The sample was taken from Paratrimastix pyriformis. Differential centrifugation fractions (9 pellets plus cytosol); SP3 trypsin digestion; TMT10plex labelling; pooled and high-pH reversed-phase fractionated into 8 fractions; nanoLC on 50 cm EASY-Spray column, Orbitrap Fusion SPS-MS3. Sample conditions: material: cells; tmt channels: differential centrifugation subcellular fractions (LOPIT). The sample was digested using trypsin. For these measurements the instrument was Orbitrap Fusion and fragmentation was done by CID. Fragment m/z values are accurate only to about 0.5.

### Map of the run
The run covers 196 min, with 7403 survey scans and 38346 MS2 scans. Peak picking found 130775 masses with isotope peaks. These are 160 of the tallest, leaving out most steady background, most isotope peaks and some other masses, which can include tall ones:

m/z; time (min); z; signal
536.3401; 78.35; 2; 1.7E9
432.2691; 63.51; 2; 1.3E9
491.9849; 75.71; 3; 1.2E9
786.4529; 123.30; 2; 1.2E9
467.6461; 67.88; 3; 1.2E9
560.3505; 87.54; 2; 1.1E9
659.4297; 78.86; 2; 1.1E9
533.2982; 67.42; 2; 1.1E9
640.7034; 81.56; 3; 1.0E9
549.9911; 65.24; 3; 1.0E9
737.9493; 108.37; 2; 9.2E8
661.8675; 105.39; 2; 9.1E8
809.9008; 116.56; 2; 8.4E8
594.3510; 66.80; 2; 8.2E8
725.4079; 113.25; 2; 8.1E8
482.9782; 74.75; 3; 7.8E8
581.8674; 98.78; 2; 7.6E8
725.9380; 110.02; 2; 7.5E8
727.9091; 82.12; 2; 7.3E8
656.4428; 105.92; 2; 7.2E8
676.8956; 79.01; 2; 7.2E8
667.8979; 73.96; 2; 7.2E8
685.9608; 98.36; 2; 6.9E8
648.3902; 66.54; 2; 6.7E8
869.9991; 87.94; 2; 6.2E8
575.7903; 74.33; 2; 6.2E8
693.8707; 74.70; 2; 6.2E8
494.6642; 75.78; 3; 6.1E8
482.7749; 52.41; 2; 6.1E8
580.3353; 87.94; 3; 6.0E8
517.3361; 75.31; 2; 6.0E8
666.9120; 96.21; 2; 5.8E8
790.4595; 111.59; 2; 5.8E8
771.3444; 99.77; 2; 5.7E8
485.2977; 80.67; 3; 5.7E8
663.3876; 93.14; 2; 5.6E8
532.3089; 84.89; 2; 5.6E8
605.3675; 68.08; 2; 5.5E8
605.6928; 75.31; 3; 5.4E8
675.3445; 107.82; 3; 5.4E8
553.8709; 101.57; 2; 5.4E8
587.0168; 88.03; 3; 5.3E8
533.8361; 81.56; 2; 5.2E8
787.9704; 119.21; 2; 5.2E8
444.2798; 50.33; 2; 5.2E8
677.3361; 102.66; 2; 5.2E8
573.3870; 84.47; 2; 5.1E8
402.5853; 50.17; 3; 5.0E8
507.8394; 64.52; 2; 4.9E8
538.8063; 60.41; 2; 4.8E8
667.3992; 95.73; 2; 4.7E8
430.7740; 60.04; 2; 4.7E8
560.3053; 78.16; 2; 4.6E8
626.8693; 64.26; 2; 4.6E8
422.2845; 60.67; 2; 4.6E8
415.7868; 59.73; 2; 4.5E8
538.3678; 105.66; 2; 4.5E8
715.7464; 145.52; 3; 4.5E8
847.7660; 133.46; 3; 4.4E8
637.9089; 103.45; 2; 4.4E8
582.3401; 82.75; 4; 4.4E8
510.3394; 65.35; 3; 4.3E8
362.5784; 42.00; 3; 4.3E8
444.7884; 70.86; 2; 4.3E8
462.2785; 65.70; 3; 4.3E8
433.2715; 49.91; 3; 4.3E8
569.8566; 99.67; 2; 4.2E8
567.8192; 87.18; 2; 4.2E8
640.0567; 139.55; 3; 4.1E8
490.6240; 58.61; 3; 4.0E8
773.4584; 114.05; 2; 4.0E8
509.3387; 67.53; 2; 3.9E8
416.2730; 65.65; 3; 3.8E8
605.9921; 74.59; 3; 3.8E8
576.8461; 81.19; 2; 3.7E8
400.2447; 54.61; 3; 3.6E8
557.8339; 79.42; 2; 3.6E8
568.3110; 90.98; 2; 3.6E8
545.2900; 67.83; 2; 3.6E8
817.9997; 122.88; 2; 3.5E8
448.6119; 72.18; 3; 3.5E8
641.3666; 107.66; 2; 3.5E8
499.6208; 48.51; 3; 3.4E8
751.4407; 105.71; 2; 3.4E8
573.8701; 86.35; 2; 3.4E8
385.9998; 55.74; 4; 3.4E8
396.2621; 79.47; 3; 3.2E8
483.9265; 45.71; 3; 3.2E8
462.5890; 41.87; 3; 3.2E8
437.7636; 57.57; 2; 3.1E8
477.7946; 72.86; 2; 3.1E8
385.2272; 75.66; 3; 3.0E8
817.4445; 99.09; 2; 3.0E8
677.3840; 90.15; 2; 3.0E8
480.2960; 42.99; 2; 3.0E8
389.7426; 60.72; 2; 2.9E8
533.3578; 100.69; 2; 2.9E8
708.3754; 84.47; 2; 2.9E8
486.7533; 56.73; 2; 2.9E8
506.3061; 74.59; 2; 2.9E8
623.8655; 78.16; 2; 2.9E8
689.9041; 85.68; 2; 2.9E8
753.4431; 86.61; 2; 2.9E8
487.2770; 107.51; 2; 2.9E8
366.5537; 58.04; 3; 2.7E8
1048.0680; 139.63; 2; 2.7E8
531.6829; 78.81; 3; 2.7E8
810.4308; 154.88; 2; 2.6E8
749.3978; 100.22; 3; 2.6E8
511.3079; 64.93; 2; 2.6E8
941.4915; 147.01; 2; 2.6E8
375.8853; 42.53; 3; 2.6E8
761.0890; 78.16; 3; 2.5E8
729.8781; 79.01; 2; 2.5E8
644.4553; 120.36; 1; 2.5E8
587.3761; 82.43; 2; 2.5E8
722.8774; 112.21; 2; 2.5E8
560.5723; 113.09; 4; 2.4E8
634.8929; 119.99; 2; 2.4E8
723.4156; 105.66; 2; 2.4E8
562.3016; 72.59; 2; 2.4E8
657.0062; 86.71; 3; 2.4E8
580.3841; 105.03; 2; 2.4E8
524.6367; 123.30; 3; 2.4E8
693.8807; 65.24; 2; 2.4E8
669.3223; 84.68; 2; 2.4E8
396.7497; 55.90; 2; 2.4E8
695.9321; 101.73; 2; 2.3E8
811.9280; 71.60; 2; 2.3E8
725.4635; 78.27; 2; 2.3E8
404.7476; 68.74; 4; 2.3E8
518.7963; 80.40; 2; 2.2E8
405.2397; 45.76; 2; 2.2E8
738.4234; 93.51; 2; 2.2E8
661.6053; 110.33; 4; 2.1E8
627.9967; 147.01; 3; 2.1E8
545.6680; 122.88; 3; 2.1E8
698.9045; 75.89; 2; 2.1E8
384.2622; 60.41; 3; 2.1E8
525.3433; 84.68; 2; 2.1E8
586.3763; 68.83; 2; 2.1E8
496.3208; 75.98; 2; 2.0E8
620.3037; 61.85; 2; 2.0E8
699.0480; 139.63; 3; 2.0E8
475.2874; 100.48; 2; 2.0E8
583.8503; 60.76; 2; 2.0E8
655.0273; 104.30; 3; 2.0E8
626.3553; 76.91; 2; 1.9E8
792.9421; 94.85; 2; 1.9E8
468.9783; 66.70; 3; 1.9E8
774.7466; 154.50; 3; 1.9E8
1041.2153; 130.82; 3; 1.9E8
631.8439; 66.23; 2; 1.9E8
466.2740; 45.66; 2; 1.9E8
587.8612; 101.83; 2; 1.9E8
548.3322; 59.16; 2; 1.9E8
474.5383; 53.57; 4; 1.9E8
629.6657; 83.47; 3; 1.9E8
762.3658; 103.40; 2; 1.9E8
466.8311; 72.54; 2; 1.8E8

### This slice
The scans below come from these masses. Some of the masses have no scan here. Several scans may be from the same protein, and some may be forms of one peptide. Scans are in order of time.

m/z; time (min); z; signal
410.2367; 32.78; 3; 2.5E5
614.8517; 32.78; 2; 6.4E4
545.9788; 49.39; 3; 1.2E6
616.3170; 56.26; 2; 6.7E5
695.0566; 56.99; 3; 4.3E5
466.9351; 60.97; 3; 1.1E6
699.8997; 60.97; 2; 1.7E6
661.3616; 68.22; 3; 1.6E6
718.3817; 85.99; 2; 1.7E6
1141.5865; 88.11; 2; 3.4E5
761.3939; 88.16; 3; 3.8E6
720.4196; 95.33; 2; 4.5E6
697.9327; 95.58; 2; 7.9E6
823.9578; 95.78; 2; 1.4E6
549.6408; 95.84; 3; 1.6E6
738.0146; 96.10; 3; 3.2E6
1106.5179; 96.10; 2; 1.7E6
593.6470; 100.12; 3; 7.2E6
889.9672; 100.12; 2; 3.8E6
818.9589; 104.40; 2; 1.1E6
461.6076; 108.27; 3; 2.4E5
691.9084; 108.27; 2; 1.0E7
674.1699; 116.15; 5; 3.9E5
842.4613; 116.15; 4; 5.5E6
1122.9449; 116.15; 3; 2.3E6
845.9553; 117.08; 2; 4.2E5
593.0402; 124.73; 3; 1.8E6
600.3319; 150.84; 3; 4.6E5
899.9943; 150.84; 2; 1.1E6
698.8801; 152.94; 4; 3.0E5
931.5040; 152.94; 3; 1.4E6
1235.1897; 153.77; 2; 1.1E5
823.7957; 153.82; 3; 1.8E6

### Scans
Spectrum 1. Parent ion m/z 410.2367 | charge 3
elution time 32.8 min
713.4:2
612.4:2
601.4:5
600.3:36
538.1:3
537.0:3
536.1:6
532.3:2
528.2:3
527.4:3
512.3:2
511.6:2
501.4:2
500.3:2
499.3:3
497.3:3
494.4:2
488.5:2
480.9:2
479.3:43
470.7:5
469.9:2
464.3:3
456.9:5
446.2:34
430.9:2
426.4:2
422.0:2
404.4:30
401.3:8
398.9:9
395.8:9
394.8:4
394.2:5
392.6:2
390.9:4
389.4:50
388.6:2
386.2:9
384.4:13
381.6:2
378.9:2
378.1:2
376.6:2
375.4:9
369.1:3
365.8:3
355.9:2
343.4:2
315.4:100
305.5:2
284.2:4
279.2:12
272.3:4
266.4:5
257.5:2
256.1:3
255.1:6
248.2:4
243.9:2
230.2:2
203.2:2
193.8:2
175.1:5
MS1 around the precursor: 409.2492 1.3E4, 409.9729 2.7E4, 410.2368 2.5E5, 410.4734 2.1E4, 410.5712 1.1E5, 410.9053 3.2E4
Fragment annotation: 175.1: y1, 499.3: y4, 600.3: y5, 315.4: b4++, 365.8: b5++, 479.3: b7++, 255.1: y2-NH3, 369.1: y3-NH3, 497.3: b3-NH3, 386.2: y3 or b1, 404.4: precursor-H2O+++, 601.4: y5 isotope
Proposed peptides: {"(+229.16)-RGADTINPR": "99%"}
From: Mannosyltransferase (PAPYR_8194, A0ABQ8UB77)

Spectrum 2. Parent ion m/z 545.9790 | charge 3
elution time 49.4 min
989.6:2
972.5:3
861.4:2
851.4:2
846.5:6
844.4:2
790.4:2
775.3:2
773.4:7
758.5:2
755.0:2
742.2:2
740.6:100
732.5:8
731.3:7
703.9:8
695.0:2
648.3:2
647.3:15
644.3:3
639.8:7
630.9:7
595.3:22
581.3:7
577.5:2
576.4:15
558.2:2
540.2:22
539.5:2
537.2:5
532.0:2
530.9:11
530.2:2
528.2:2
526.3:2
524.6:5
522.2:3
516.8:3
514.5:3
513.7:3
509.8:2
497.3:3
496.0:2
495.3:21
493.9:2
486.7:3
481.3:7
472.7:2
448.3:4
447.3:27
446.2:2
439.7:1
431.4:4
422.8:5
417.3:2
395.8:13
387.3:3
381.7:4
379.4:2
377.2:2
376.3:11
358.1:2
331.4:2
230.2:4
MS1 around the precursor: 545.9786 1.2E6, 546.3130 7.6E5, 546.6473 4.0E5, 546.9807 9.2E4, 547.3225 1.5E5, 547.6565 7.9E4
Fragment annotation: 376.3: y1, 447.3: y2, 576.4: y3, 647.3: y4, 846.5: y6, 639.8: y9++, 514.5: b2, 790.4: b4, 395.8: b4++, 431.4: b5++, 989.6: b6, 495.3: b6++, 530.9: b7++, 595.3: b8++, 497.3: b2-NH3, 644.3: b3-NH3, 773.4: b4-NH3, 844.4: b5-NH3, 972.5: b6-NH3, 540.2: precursor-H2O+++, 377.2: y1 isotope, 448.3: y2 isotope, 577.5: y3 isotope, 648.3: y4 isotope
Proposed peptides: {"(+229.16)-QRFEAQAEAK(+229.16)": "99%"}
From: Lysine--tRNA ligase (PAPYR_3512, A0ABQ8UMQ7)

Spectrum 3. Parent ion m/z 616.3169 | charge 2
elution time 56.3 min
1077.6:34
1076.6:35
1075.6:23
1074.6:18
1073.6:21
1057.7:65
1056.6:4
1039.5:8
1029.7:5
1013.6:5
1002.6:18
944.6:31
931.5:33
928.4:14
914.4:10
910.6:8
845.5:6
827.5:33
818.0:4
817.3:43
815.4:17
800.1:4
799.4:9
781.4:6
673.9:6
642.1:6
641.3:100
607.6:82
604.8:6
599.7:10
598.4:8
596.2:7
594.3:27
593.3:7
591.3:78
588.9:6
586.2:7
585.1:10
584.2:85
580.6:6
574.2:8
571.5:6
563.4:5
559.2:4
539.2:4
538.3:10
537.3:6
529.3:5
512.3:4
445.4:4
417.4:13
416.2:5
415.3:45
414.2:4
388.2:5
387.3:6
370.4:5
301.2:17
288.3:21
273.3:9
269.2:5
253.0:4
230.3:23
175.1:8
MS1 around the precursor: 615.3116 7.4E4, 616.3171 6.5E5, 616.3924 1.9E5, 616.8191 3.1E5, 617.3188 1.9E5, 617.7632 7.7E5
Fragment annotation: 175.1: y1, 591.3: y4, 817.3: y6, 931.5: y7, 301.2: b1, 415.3: b2, 512.3: b3, 641.3: b4, 827.5: b5, 928.4: b6, 574.2: y4-NH3, 914.4: y7-NH3, 1039.5: b7-H2O, 273.3: a1, 799.4: y6-H2O or a5, 607.6: precursor-H2O++, 416.2: b2 isotope
Proposed peptides: {"(+229.16)-ANPQ(+0.98)WTER": "99%"}
From: Lysine--tRNA ligase (PAPYR_3512, A0ABQ8UMQ7)

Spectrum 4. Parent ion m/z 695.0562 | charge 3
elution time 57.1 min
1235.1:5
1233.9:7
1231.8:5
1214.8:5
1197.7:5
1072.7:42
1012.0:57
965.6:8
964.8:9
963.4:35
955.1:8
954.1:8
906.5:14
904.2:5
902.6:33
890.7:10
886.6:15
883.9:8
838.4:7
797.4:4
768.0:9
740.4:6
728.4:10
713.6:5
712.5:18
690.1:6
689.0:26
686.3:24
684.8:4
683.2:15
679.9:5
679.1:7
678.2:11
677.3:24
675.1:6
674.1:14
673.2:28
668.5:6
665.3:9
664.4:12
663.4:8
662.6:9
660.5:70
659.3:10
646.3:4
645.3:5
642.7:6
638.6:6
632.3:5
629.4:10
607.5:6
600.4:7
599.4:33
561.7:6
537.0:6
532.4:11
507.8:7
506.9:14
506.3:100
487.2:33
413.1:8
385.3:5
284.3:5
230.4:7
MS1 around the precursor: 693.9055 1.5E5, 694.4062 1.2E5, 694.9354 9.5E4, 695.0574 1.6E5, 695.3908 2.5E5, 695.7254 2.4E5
Fragment annotation: 1012.0: y7, 506.3: y7++, 1197.7: y9, 599.4: y9++, 712.5: y11++, 532.4: b3, 660.5: b4, 886.6: b6, 1072.7: b8, 537.0: b8++, 906.5: b13++
Proposed peptides: {"(+229.16)-SSQQPEGEPSVVK(+229.16)PR": "99%"}
From: Mannosyltransferase (PAPYR_8194, A0ABQ8UB77)

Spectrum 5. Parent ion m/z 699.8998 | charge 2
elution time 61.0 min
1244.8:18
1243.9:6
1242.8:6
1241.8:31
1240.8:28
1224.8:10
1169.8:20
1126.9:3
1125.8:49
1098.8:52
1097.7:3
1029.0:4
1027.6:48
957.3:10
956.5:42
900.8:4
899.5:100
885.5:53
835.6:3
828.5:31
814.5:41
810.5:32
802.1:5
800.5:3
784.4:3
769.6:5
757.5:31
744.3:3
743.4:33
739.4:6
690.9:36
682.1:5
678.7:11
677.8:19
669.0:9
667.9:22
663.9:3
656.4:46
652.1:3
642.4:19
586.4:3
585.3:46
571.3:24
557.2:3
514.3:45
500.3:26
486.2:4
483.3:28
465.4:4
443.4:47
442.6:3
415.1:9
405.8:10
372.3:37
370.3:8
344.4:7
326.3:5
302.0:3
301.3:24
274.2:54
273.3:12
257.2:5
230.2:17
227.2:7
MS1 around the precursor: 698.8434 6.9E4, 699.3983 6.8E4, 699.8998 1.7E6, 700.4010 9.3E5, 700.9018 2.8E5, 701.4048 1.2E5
Fragment annotation: 274.2: y2, 500.3: y4, 571.3: y5, 642.4: y6, 743.4: y7, 814.5: y8, 885.5: y9, 956.5: y10, 1027.6: y11, 1098.8: y12, 301.3: b1, 372.3: b2, 514.3: b4, 585.3: b5, 656.4: b6, 757.5: b7, 828.5: b8, 899.5: b9, 1125.8: b11, 1224.8: b12, 257.2: y2-NH3, 483.3: y4-NH3, 739.4: b7-H2O, 810.5: b8-H2O, 273.3: a1, 344.4: a2, 800.5: a8, 1097.7: a11, 443.4: b3 or y9++, 690.9: precursor-H2O++, 586.4: b5 isotope, 744.3: y7 isotope, 957.3: y10 isotope, 1126.9: b11 isotope
Proposed peptides: {"(+229.16)-AAAAAATAAPEVR": "99%"}
From: Mannosyltransferase (PAPYR_8194, A0ABQ8UB77)

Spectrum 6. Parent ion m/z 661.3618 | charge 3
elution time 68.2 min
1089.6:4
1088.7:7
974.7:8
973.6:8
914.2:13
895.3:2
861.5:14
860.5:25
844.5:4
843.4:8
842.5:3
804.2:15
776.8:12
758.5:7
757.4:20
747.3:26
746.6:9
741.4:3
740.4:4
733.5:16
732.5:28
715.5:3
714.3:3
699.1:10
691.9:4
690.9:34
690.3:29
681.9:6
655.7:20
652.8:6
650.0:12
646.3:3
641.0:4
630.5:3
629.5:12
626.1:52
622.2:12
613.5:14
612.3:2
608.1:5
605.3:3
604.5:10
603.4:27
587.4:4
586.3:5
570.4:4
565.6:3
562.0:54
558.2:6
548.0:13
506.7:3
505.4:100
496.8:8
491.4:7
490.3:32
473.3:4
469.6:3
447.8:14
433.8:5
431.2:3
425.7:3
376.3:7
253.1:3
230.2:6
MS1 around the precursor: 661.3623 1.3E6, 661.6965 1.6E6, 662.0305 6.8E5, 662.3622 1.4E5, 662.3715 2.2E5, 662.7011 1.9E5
Fragment annotation: 376.3: y1, 490.3: y2, 603.4: y3, 732.5: y4, 860.5: y5, 973.6: y6, 1088.7: y7, 613.5: y8++, 776.8: y11++, 558.2: b3, 629.5: b4, 757.4: b5, 447.8: b6++, 505.4: b7++, 562.0: b8++, 626.1: b9++, 690.3: b10++, 747.3: b11++, 804.2: b12++, 473.3: y2-NH3, 842.5: y5-H2O, 612.3: b4-NH3, 740.4: b5-NH3, 655.7: precursor-H2O+++, 491.4: y2 isotope, 604.5: y3 isotope, 630.5: b4 isotope, 733.5: y4 isotope, 758.5: b5 isotope, 861.5: y5 isotope, 1089.6: y7 isotope
Proposed peptides: {"(+229.16)-EAQAQHDIQELNK(+229.16)": "99%"}
From: Ubiquitin carboxyl-terminal hydrolase 7 (PAPYR_10420, A0ABQ8UAX6)

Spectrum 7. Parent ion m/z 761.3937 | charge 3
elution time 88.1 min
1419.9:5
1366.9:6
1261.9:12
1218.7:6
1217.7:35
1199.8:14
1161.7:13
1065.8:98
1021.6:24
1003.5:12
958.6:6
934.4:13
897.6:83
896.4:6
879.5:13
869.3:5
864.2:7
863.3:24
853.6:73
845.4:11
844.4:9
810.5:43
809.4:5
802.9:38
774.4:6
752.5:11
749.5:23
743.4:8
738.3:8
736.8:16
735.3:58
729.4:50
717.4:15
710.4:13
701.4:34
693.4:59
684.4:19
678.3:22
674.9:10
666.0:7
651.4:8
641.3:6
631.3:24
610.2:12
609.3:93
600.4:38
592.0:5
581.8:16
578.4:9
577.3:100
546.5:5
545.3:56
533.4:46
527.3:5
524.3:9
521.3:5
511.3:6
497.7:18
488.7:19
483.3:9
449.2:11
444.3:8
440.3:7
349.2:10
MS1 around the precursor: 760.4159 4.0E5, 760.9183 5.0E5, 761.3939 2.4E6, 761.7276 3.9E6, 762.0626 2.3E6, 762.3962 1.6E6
Fragment annotation: 349.2: y3, 577.3: y5, 678.3: y6, 735.3: y7, 863.3: y8, 934.4: y9, 1021.6: y10, 511.3: y10++, 1217.7: y12, 609.3: y12++, 693.4: y14++, 736.8: y15++, 444.3: b2, 545.3: b3, 810.5: b6, 897.6: b7, 1065.8: b9, 533.4: b9++, 581.8: b10++, 1261.9: b11, 631.3: b11++, 674.9: b12++, 1419.9: b13, 710.4: b13++, 774.4: b14++, 802.9: b15++, 853.6: b16++, 717.4: y7-H2O, 845.4: y8-H2O, 1003.5: y10-H2O, 684.4: y14-H2O++, 527.3: b3-H2O, 879.5: b7-H2O, 666.0: b12-H2O++, 701.4: b13-H2O++, 958.6: b18-H2O++, 546.5: b3 isotope, 578.4: y5 isotope, 864.2: y8 isotope, 1218.7: y12 isotope
Proposed peptides: {"(+229.16)-DVTPPASPAPVSAQGTPMSSR": "99%"}
From: PH domain-containing protein (PAPYR_4931, A0ABQ8UIS6)

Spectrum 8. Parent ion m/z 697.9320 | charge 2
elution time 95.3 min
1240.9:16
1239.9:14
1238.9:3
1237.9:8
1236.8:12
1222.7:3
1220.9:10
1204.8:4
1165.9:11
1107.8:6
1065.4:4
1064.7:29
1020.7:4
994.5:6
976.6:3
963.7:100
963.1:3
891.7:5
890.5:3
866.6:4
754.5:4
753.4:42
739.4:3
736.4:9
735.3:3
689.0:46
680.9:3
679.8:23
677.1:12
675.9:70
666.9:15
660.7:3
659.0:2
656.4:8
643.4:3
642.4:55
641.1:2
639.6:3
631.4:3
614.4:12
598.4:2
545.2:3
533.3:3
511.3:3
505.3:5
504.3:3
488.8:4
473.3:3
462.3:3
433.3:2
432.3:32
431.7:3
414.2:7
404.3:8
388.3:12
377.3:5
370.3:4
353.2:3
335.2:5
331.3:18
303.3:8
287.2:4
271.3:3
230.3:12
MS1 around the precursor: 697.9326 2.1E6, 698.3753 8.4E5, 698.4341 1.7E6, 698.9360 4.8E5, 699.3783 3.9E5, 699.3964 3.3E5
Fragment annotation: 656.4: y6, 753.4: y7, 377.3: y7++, 866.6: y8, 963.7: y9, 1064.7: y10, 331.3: b1, 432.3: b2, 642.4: b4, 739.4: b5, 994.5: b8, 1107.8: b9, 1220.9: b10, 736.4: y7-NH3, 414.2: b2-H2O, 511.3: b3-H2O, 976.6: b8-H2O, 303.3: a1, 404.3: a2, 614.4: a4, 689.0: precursor-H2O++, 433.3: b2 isotope, 643.4: b4 isotope, 754.5: y7 isotope
Proposed peptides: {"(+229.16)-TTPLPPGTILR": "99%"}
From: PH domain-containing protein (PAPYR_4931, A0ABQ8UIS6)

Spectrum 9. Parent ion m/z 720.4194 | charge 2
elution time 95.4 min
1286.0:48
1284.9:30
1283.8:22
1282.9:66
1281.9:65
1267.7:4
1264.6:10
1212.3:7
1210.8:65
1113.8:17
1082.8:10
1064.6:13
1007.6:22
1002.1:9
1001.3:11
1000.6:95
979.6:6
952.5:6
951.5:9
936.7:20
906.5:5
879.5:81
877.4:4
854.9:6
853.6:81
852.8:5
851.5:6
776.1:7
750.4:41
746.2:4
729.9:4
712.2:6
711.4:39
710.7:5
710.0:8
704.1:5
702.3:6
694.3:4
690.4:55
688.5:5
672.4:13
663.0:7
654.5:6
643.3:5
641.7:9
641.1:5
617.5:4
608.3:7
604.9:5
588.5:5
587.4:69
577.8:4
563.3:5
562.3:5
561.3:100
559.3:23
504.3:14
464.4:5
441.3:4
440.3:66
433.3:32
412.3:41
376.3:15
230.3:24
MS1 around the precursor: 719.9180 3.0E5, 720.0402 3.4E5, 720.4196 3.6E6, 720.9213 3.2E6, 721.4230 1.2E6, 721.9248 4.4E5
Fragment annotation: 376.3: y1, 433.3: y2, 504.3: y3, 561.3: y4, 690.4: y5, 853.6: y6, 1000.6: y7, 1113.8: y8, 440.3: b2, 587.4: b3, 750.4: b4, 879.5: b5, 936.7: b6, 1007.6: b7, 1064.6: b8, 672.4: y5-H2O, 412.3: a2, 559.3: a3, 851.5: a5, 979.6: a7, 711.4: precursor-H2O++, 441.3: b2 isotope, 562.3: y4 isotope, 588.5: b3 isotope
Proposed peptides: {"(+229.16)-PIFYEGAGK(+229.16)": "99%"}
From: GPI anchored protein (PAPYR_1979, A0ABQ8UQH4)

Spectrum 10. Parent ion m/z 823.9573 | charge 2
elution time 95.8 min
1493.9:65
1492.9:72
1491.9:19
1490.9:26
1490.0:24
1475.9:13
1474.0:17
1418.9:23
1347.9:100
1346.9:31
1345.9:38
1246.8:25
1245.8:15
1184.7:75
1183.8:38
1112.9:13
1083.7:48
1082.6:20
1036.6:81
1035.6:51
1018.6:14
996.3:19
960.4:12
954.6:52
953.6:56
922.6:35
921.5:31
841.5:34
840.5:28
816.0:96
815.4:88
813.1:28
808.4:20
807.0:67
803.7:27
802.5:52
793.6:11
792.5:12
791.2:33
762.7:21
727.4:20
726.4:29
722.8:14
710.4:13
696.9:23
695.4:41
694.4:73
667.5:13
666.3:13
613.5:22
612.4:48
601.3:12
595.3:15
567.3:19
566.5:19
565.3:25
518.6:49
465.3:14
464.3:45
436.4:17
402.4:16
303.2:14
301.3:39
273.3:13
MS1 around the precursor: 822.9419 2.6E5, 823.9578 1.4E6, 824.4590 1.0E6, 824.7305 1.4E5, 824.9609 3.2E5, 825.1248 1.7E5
Fragment annotation: 303.2: y2, 402.4: y3, 612.4: y5, 726.4: y6, 840.5: y7, 953.6: y8, 1082.6: y9, 1183.8: y10, 301.3: b1, 464.3: b2, 565.3: b3, 694.4: b4, 921.5: b6, 1035.6: b7, 1245.8: b9, 595.3: y5-NH3, 1018.6: b7-NH3, 273.3: a1, 436.4: a2, 666.3: a4, 815.4: precursor-H2O++, 465.3: b2 isotope, 613.5: y5 isotope, 695.4: b4 isotope
Proposed peptides: {"(+229.16)-AYTELNNPLVQR": "99%"}
From: Lysine--tRNA ligase (PAPYR_3512, A0ABQ8UMQ7)

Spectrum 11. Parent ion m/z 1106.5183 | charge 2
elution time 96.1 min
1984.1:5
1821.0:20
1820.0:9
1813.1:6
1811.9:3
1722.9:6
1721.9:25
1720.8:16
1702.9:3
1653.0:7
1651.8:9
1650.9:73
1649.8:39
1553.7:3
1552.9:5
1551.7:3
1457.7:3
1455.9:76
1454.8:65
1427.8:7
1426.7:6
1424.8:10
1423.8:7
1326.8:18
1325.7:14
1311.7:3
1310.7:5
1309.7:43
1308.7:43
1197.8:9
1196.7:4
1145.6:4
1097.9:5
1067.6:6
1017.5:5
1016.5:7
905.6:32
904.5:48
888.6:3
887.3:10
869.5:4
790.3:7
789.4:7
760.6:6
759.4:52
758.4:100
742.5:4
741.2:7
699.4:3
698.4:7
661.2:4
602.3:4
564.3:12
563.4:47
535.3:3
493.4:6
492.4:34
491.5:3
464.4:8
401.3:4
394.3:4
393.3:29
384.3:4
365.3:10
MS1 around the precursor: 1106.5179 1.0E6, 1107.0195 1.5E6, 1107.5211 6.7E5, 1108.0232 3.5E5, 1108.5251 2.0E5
Fragment annotation: 401.3: y3, 661.2: y5, 758.4: y6, 887.3: y7, 1016.5: y8, 1145.6: y9, 1308.7: y10, 1423.8: y11, 1552.9: y12, 1649.8: y13, 1720.8: y14, 1820.0: y15, 393.3: b1, 492.4: b2, 563.4: b3, 789.4: b5, 904.5: b6, 1067.6: b7, 1196.7: b8, 1325.7: b9, 1454.8: b10, 1551.7: b11, 1811.9: b13, 384.3: y3-NH3, 869.5: y7-H2O, 1702.9: y14-H2O, 365.3: a1, 464.4: a2, 535.3: a3, 1426.7: a10, 394.3: b1 isotope, 493.4: b2 isotope, 759.4: y6 isotope, 905.6: b6 isotope, 1017.5: y8 isotope, 1309.7: y10 isotope, 1553.7: y12 isotope
Proposed peptides: {"(+229.16)-YVAPEDYEEEPPYPER": "99%"}
From: PH domain-containing protein (PAPYR_4931, A0ABQ8UIS6)

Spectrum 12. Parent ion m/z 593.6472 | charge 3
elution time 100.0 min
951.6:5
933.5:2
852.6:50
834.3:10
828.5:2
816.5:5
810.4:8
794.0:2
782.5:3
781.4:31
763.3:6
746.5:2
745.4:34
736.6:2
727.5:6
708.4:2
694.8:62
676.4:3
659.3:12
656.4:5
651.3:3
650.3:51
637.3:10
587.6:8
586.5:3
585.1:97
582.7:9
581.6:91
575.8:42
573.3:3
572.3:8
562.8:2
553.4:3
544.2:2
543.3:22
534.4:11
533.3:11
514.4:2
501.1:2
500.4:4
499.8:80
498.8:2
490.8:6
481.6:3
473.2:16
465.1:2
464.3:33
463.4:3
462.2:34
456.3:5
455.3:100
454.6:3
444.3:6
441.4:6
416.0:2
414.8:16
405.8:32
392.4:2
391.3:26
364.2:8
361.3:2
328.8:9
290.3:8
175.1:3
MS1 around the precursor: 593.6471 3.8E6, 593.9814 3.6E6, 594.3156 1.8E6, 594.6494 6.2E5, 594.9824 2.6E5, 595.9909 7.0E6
Fragment annotation: 175.1: y1, 290.3: y2, 391.3: y3, 462.2: y4, 781.4: y7, 852.6: y8, 951.6: y9, 514.4: b4, 656.4: b6, 328.8: b6++, 727.5: b7, 828.5: b8, 414.8: b8++, 464.3: b9++, 499.8: b10++, 543.3: b11++, 659.3: b13++, 745.4: b15++, 444.3: y4-H2O, 676.4: y6-H2O, 810.4: b8-H2O, 405.8: b8-H2O++, 455.3: b9-H2O++, 534.4: b11-H2O++, 585.1: b12-H2O++, 392.4: y3 isotope, 463.4: y4 isotope, 782.5: y7 isotope
Proposed peptides: {"(+229.16)-AAAAAAATVASTMATDR": "99%"}
From: Mannosyltransferase (PAPYR_8194, A0ABQ8UB77)

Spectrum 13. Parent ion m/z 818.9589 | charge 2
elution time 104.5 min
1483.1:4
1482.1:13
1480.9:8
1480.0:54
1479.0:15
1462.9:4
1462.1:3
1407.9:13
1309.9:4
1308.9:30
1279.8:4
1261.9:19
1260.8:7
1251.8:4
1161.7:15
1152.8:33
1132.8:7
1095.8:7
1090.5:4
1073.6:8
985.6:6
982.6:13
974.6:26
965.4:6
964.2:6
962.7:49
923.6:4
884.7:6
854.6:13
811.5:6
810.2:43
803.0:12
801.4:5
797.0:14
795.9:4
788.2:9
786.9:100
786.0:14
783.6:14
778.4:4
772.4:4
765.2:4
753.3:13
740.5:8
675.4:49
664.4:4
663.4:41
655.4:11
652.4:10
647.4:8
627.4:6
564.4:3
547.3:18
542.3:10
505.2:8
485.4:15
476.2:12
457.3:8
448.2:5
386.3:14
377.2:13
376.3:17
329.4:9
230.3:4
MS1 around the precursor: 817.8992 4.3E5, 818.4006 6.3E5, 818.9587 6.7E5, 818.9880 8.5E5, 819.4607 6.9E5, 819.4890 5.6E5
Fragment annotation: 376.3: y1, 663.4: y3, 778.4: y4, 962.7: y6, 1090.5: y7, 1161.7: y8, 1260.8: y9, 476.2: b2, 547.3: b3, 675.4: b4, 772.4: b5, 974.6: b7, 1261.9: b9, 1073.6: y7-NH3, 448.2: a2, 647.4: a4, 810.2: precursor-H2O++, 664.4: y3 isotope
Proposed peptides: {"(+229.16)-FVAQPSDWTK(+229.16)": "99%"}
From: Penicillin amidase (PAPYR_11110, A0ABQ8U8P4)

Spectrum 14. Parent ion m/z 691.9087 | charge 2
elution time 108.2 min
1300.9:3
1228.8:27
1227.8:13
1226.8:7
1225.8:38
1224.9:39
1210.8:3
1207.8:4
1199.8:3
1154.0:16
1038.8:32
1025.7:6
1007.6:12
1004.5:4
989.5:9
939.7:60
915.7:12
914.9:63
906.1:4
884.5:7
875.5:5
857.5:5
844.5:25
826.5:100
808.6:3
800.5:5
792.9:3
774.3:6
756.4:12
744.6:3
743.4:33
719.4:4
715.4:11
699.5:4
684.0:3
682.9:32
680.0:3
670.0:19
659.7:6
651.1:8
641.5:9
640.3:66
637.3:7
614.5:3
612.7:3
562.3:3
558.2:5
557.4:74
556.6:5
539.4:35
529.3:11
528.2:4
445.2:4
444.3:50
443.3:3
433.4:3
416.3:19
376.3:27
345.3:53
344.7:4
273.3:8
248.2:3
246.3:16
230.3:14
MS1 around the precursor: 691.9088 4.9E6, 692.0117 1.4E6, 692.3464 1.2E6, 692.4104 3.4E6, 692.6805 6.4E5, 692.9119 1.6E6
Fragment annotation: 376.3: y1, 539.4: y2, 640.3: y3, 826.5: y4, 939.7: y5, 1038.8: y6, 345.3: b1, 444.3: b2, 557.4: b3, 743.4: b4, 844.5: b5, 1007.6: b6, 808.6: y4-H2O, 989.5: b6-H2O, 416.3: a2, 529.3: a3, 715.4: a4, 682.9: precursor-H2O++, 445.2: b2 isotope, 558.2: b3 isotope, 641.5: y3 isotope, 744.6: b4 isotope
Proposed peptides: {"(+229.16)-DVLWTYK(+229.16)": "99%"}
From: GPI anchored protein (PAPYR_1979, A0ABQ8UQH4)

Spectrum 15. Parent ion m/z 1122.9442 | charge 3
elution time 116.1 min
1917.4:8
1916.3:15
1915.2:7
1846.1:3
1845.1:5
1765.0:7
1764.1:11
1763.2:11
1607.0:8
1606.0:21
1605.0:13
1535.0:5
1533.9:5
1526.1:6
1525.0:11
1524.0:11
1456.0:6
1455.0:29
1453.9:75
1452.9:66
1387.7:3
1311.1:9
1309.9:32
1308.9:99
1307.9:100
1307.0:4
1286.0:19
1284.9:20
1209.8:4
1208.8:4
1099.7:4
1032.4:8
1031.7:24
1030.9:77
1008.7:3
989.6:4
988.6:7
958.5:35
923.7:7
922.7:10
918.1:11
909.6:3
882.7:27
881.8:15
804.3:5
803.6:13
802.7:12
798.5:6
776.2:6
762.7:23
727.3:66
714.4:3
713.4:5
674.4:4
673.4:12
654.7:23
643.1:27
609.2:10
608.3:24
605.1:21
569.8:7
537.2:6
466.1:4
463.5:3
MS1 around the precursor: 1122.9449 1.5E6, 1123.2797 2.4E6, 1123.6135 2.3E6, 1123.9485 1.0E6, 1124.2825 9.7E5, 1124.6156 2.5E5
Fragment annotation: 463.5: y2, 673.4: y4, 802.7: y5, 988.6: y7, 1284.9: y10, 643.1: y10++, 1452.9: y12, 727.3: y12++, 1524.0: y13, 762.7: y13++, 1763.2: y16, 1030.9: y19++, 713.4: b4, 909.6: b6, 1008.7: b7, 1208.8: b9, 605.1: b9++, 1307.9: b10, 654.7: b10++, 1533.9: b12, 1605.0: b13, 922.7: b16++, 1915.2: b17, 958.5: b17++, 1099.7: y8-NH3, 881.8: y16++ or a6, 674.4: y4 isotope, 989.6: y7 isotope, 1286.0: y10 isotope, 1308.9: b10 isotope, 1525.0: y13 isotope, 1535.0: b12 isotope, 1764.1: y16 isotope
Proposed peptides: {"(+42.01)-SEPK(+229.16)PVVEAVPEAPAAAPAPAQGEEPLSK(+229.16)": "99%"}
From: Lysine--tRNA ligase (PAPYR_3512, A0ABQ8UMQ7)

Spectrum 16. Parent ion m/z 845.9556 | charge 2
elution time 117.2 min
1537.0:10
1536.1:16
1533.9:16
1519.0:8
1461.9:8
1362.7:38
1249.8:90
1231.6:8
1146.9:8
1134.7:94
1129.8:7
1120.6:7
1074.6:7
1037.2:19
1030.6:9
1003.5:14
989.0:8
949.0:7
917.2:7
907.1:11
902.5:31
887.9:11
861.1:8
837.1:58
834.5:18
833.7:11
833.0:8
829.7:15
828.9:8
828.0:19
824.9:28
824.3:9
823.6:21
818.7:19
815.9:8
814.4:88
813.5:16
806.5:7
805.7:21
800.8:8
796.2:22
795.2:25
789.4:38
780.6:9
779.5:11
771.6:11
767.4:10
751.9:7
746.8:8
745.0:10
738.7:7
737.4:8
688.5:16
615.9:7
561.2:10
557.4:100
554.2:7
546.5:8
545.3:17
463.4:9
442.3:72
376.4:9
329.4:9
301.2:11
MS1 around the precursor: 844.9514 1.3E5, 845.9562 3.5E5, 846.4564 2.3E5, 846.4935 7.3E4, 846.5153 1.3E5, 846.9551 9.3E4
Fragment annotation: 805.7: y7, 902.5: y8, 1003.5: y9, 1134.7: y10, 1362.7: y12, 329.4: b1, 557.4: b3, 688.5: b4, 789.4: b5, 1120.6: b8, 554.2: y5-NH3, 771.6: b5-H2O, 301.2: a1, 442.3: y4 or b2, 1231.6: b9-H2O or y11-H2O, 1249.8: y11 or b9, 837.1: precursor-H2O++, 806.5: y7 isotope
Proposed peptides: {"(+229.16)-VLDMTPYAEPGLR": "99%"}
From: Ubiquitin carboxyl-terminal hydrolase 7 (PAPYR_10420, A0ABQ8UAX6)

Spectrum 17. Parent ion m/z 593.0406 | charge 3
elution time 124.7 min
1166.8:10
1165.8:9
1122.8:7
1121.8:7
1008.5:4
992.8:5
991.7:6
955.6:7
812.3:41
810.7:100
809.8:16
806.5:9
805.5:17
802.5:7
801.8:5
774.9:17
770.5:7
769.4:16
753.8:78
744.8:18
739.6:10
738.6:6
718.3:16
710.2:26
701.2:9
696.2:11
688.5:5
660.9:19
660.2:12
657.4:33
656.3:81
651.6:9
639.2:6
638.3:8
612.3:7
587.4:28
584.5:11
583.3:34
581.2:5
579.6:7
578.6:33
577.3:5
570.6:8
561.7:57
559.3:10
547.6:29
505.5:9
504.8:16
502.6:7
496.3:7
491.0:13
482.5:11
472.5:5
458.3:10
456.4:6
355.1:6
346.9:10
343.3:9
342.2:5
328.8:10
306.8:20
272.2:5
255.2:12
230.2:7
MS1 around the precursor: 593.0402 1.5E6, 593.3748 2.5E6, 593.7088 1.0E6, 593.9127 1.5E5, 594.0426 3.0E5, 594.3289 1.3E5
Fragment annotation: 272.2: y2, 458.3: y4, 559.3: y5, 656.3: y6, 328.8: y6++, 769.4: y7, 955.6: y8, 1165.8: y10, 583.3: y10++, 718.3: y12++, 343.3: b1, 456.4: b2, 612.3: b3, 306.8: b3++, 1008.5: b6, 504.8: b6++, 1121.8: b7, 561.7: b7++, 660.9: b9++, 710.2: b10++, 753.8: b11++, 255.2: y2-NH3, 342.2: y3-NH3, 805.5: b5-NH3, 991.7: b6-NH3, 651.6: b9-H2O++, 701.2: b10-H2O++, 587.4: precursor-H2O+++, 657.4: y6 isotope, 770.5: y7 isotope, 806.5: b5-NH3 isotope, 992.8: b6-NH3 isotope
Proposed peptides: {"(+229.16)-LLRPLWLPTVSPR": "99%"}
From: Mannosyltransferase (PAPYR_8194, A0ABQ8UB77)

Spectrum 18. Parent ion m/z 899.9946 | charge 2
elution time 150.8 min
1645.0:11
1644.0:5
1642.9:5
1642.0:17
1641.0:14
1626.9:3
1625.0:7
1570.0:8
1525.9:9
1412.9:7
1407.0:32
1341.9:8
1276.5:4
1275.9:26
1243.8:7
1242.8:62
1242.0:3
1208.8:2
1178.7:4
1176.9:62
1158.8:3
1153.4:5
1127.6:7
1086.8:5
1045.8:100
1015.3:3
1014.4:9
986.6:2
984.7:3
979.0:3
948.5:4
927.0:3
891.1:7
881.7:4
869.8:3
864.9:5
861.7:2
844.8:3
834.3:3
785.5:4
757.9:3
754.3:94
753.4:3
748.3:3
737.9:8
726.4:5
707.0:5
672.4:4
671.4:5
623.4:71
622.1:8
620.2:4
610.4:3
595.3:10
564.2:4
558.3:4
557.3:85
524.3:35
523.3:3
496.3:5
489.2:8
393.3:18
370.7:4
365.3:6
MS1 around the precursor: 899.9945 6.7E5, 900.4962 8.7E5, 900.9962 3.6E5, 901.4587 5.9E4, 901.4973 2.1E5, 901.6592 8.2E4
Fragment annotation: 557.3: y5, 1045.8: y9, 1176.9: y10, 1275.9: y11, 1407.0: y12, 393.3: b1, 524.3: b2, 623.4: b3, 754.3: b4, 1014.4: b6, 1127.6: b7, 1242.8: b8, 1341.9: b9, 1412.9: b10, 1525.9: b11, 1625.0: b12, 1158.8: y10-H2O, 365.3: a1, 496.3: a2, 595.3: a3, 726.4: a4, 986.6: a6, 891.1: precursor-H2O++, 558.3: y5 isotope, 1015.3: b6 isotope, 1243.8: b8 isotope
Proposed peptides: {"(+229.16)-YMVMPYLDVAIVR": "99%"}
From: GPI anchored protein (PAPYR_1979, A0ABQ8UQH4)

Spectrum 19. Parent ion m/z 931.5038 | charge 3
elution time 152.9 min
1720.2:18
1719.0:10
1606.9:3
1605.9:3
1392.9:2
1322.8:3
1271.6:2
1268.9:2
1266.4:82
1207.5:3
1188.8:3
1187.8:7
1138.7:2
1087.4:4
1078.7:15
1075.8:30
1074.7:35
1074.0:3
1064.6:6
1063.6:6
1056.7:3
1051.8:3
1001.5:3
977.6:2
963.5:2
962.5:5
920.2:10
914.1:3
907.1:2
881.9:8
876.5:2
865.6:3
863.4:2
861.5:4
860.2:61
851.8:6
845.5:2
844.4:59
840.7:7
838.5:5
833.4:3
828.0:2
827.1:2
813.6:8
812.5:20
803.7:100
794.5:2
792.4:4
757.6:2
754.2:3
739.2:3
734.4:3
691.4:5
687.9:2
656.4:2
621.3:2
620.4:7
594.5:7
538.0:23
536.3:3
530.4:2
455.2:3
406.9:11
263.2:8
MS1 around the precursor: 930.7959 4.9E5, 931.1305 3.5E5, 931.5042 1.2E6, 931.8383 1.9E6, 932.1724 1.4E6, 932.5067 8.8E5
Fragment annotation: 263.2: y2, 620.4: y3, 691.4: y4, 792.4: y5, 977.6: y8, 1074.7: y9, 538.0: y9++, 1187.8: y10, 594.5: y10++, 865.6: y15++, 734.4: b4, 833.4: b5, 962.5: b6, 1063.6: b7, 1605.9: b12, 803.7: b12++, 1719.0: b13, 860.2: b13++, 1056.7: y9-H2O, 907.1: y16-H2O++, 621.3: y3 isotope, 963.5: b6 isotope, 1075.8: y9 isotope, 1188.8: y10 isotope, 1606.9: b12 isotope
Proposed peptides: {"(+229.16)-DFIEVETPTMNVIPGGATAK(+229.16)PF": "99%"}
From: Lysine--tRNA ligase (PAPYR_3512, A0ABQ8UMQ7)

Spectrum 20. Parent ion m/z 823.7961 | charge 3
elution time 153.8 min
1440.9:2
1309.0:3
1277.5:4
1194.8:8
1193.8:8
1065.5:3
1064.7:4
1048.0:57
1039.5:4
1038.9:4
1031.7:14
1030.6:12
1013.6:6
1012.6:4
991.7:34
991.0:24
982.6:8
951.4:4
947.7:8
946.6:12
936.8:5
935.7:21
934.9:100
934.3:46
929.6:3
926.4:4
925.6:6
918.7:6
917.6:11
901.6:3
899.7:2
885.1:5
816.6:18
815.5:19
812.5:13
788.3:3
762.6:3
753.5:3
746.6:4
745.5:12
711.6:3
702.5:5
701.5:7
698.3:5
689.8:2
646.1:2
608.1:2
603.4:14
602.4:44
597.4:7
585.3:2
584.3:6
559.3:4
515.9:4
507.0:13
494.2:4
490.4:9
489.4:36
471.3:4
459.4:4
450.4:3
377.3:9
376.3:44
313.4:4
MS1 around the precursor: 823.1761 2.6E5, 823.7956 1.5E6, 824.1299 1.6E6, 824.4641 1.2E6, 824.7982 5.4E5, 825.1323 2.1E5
Fragment annotation: 376.3: y1, 489.4: y2, 602.4: y3, 701.5: y4, 815.5: y5, 946.6: y6, 559.3: b3, 745.5: b5, 917.6: b7, 1030.6: b8, 1193.8: b9, 597.4: b9++, 698.3: b11++, 762.6: b12++, 885.1: b14++, 934.9: b15++, 991.0: b16++, 1048.0: b17++, 929.6: y6-NH3, 1012.6: b8-H2O, 646.1: b10-H2O++, 753.5: b12-H2O++, 925.6: b15-H2O++, 377.3: y1 isotope, 490.4: y2 isotope, 603.4: y3 isotope, 746.6: b5 isotope, 918.7: b7 isotope, 947.7: y6 isotope
Proposed peptides: {"(+229.16)-SLESVATLYDSQMNVLLK(+229.16)": "99%"}
From: Eukaryotic translation initiation factor 2 alpha kinase (PAPYR_934, A0ABQ8UT59)

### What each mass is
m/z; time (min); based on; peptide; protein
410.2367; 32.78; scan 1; (+229.16)-RGADTINPR; Mannosyltransferase (A0ABQ8UB77)
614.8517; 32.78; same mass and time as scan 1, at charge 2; (+229.16)-RGADTINPR; Mannosyltransferase (A0ABQ8UB77)
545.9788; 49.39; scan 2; (+229.16)-QRFEAQAEAK(+229.16); Lysine--tRNA ligase (A0ABQ8UMQ7)
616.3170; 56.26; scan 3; (+229.16)-ANPQ(+0.98)WTER; Lysine--tRNA ligase (A0ABQ8UMQ7)
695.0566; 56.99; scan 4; (+229.16)-SSQQPEGEPSVVK(+229.16)PR; Mannosyltransferase (A0ABQ8UB77)
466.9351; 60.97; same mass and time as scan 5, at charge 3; (+229.16)-AAAAAATAAPEVR; Mannosyltransferase (A0ABQ8UB77)
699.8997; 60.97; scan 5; (+229.16)-AAAAAATAAPEVR; Mannosyltransferase (A0ABQ8UB77)
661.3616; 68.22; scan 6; (+229.16)-EAQAQHDIQELNK(+229.16); Ubiquitin carboxyl-terminal hydrolase 7 (A0ABQ8UAX6)
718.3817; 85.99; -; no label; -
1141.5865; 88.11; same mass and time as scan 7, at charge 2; (+229.16)-DVTPPASPAPVSAQGTPMSSR; PH domain-containing protein (A0ABQ8UIS6)
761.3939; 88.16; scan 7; (+229.16)-DVTPPASPAPVSAQGTPMSSR; PH domain-containing protein (A0ABQ8UIS6)
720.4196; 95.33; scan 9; (+229.16)-PIFYEGAGK(+229.16); GPI anchored protein (A0ABQ8UQH4)
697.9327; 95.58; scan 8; (+229.16)-TTPLPPGTILR; PH domain-containing protein (A0ABQ8UIS6)
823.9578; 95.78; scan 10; (+229.16)-AYTELNNPLVQR; Lysine--tRNA ligase (A0ABQ8UMQ7)
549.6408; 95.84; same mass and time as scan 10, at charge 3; (+229.16)-AYTELNNPLVQR; Lysine--tRNA ligase (A0ABQ8UMQ7)
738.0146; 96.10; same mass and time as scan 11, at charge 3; (+229.16)-YVAPEDYEEEPPYPER; PH domain-containing protein (A0ABQ8UIS6)
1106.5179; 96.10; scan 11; (+229.16)-YVAPEDYEEEPPYPER; PH domain-containing protein (A0ABQ8UIS6)
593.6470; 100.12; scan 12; (+229.16)-AAAAAAATVASTMATDR; Mannosyltransferase (A0ABQ8UB77)
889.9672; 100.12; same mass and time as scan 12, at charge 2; (+229.16)-AAAAAAATVASTMATDR; Mannosyltransferase (A0ABQ8UB77)
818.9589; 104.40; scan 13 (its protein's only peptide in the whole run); (+229.16)-FVAQPSDWTK(+229.16); Penicillin amidase (A0ABQ8U8P4) (rests on one peptide)
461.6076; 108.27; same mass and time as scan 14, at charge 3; (+229.16)-DVLWTYK(+229.16); GPI anchored protein (A0ABQ8UQH4)
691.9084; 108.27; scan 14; (+229.16)-DVLWTYK(+229.16); GPI anchored protein (A0ABQ8UQH4)
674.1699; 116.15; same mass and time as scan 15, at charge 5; (+42.01)-SEPK(+229.16)PVVEAVPEAPAAAPAPAQGEEPLSK(+229.16); Lysine--tRNA ligase (A0ABQ8UMQ7)
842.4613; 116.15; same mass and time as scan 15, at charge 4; (+42.01)-SEPK(+229.16)PVVEAVPEAPAAAPAPAQGEEPLSK(+229.16); Lysine--tRNA ligase (A0ABQ8UMQ7)
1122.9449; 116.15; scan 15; (+42.01)-SEPK(+229.16)PVVEAVPEAPAAAPAPAQGEEPLSK(+229.16); Lysine--tRNA ligase (A0ABQ8UMQ7)
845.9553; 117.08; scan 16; (+229.16)-VLDMTPYAEPGLR; Ubiquitin carboxyl-terminal hydrolase 7 (A0ABQ8UAX6)
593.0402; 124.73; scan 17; (+229.16)-LLRPLWLPTVSPR; Mannosyltransferase (A0ABQ8UB77)
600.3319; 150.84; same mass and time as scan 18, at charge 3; (+229.16)-YMVMPYLDVAIVR; GPI anchored protein (A0ABQ8UQH4)
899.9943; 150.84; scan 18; (+229.16)-YMVMPYLDVAIVR; GPI anchored protein (A0ABQ8UQH4)
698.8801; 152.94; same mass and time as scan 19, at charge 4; (+229.16)-DFIEVETPTMNVIPGGATAK(+229.16)PF; Lysine--tRNA ligase (A0ABQ8UMQ7)
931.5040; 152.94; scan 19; (+229.16)-DFIEVETPTMNVIPGGATAK(+229.16)PF; Lysine--tRNA ligase (A0ABQ8UMQ7)
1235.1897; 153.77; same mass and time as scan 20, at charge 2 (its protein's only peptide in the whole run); (+229.16)-SLESVATLYDSQMNVLLK(+229.16); Eukaryotic translation initiation factor 2 alpha kinase (A0ABQ8UT59) (rests on one peptide)
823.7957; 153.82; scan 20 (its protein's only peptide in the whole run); (+229.16)-SLESVATLYDSQMNVLLK(+229.16); Eukaryotic translation initiation factor 2 alpha kinase (A0ABQ8UT59) (rests on one peptide)

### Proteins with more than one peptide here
- Scans 1, 4, 5, 12 and 17: 5 peptides of Mannosyltransferase (PAPYR_8194, A0ABQ8UB77). These scans cover residues 2-16, 344-368, 466-478 and 586-598 of its 641 residues.
- Scans 2, 3, 10, 15 and 19: 5 peptides of Lysine--tRNA ligase (PAPYR_3512, A0ABQ8UMQ7). These scans cover residues 2-30, 267-288, 492-499 and 512-533 of its 753 residues.
- Scans 6 and 16: 2 peptides of Ubiquitin carboxyl-terminal hydrolase 7 (PAPYR_10420, A0ABQ8UAX6). These scans cover residues 318-330 and 478-490 of its 1661 residues.
- Scans 7, 8 and 11: 3 peptides of PH domain-containing protein (PAPYR_4931, A0ABQ8UIS6). These scans cover residues 141-151, 235-255 and 412-427 of its 525 residues.
- Scans 9, 14 and 18: 3 peptides of GPI anchored protein (PAPYR_1979, A0ABQ8UQH4). These scans cover residues 248-256, 310-316 and 348-360 of its 2619 residues.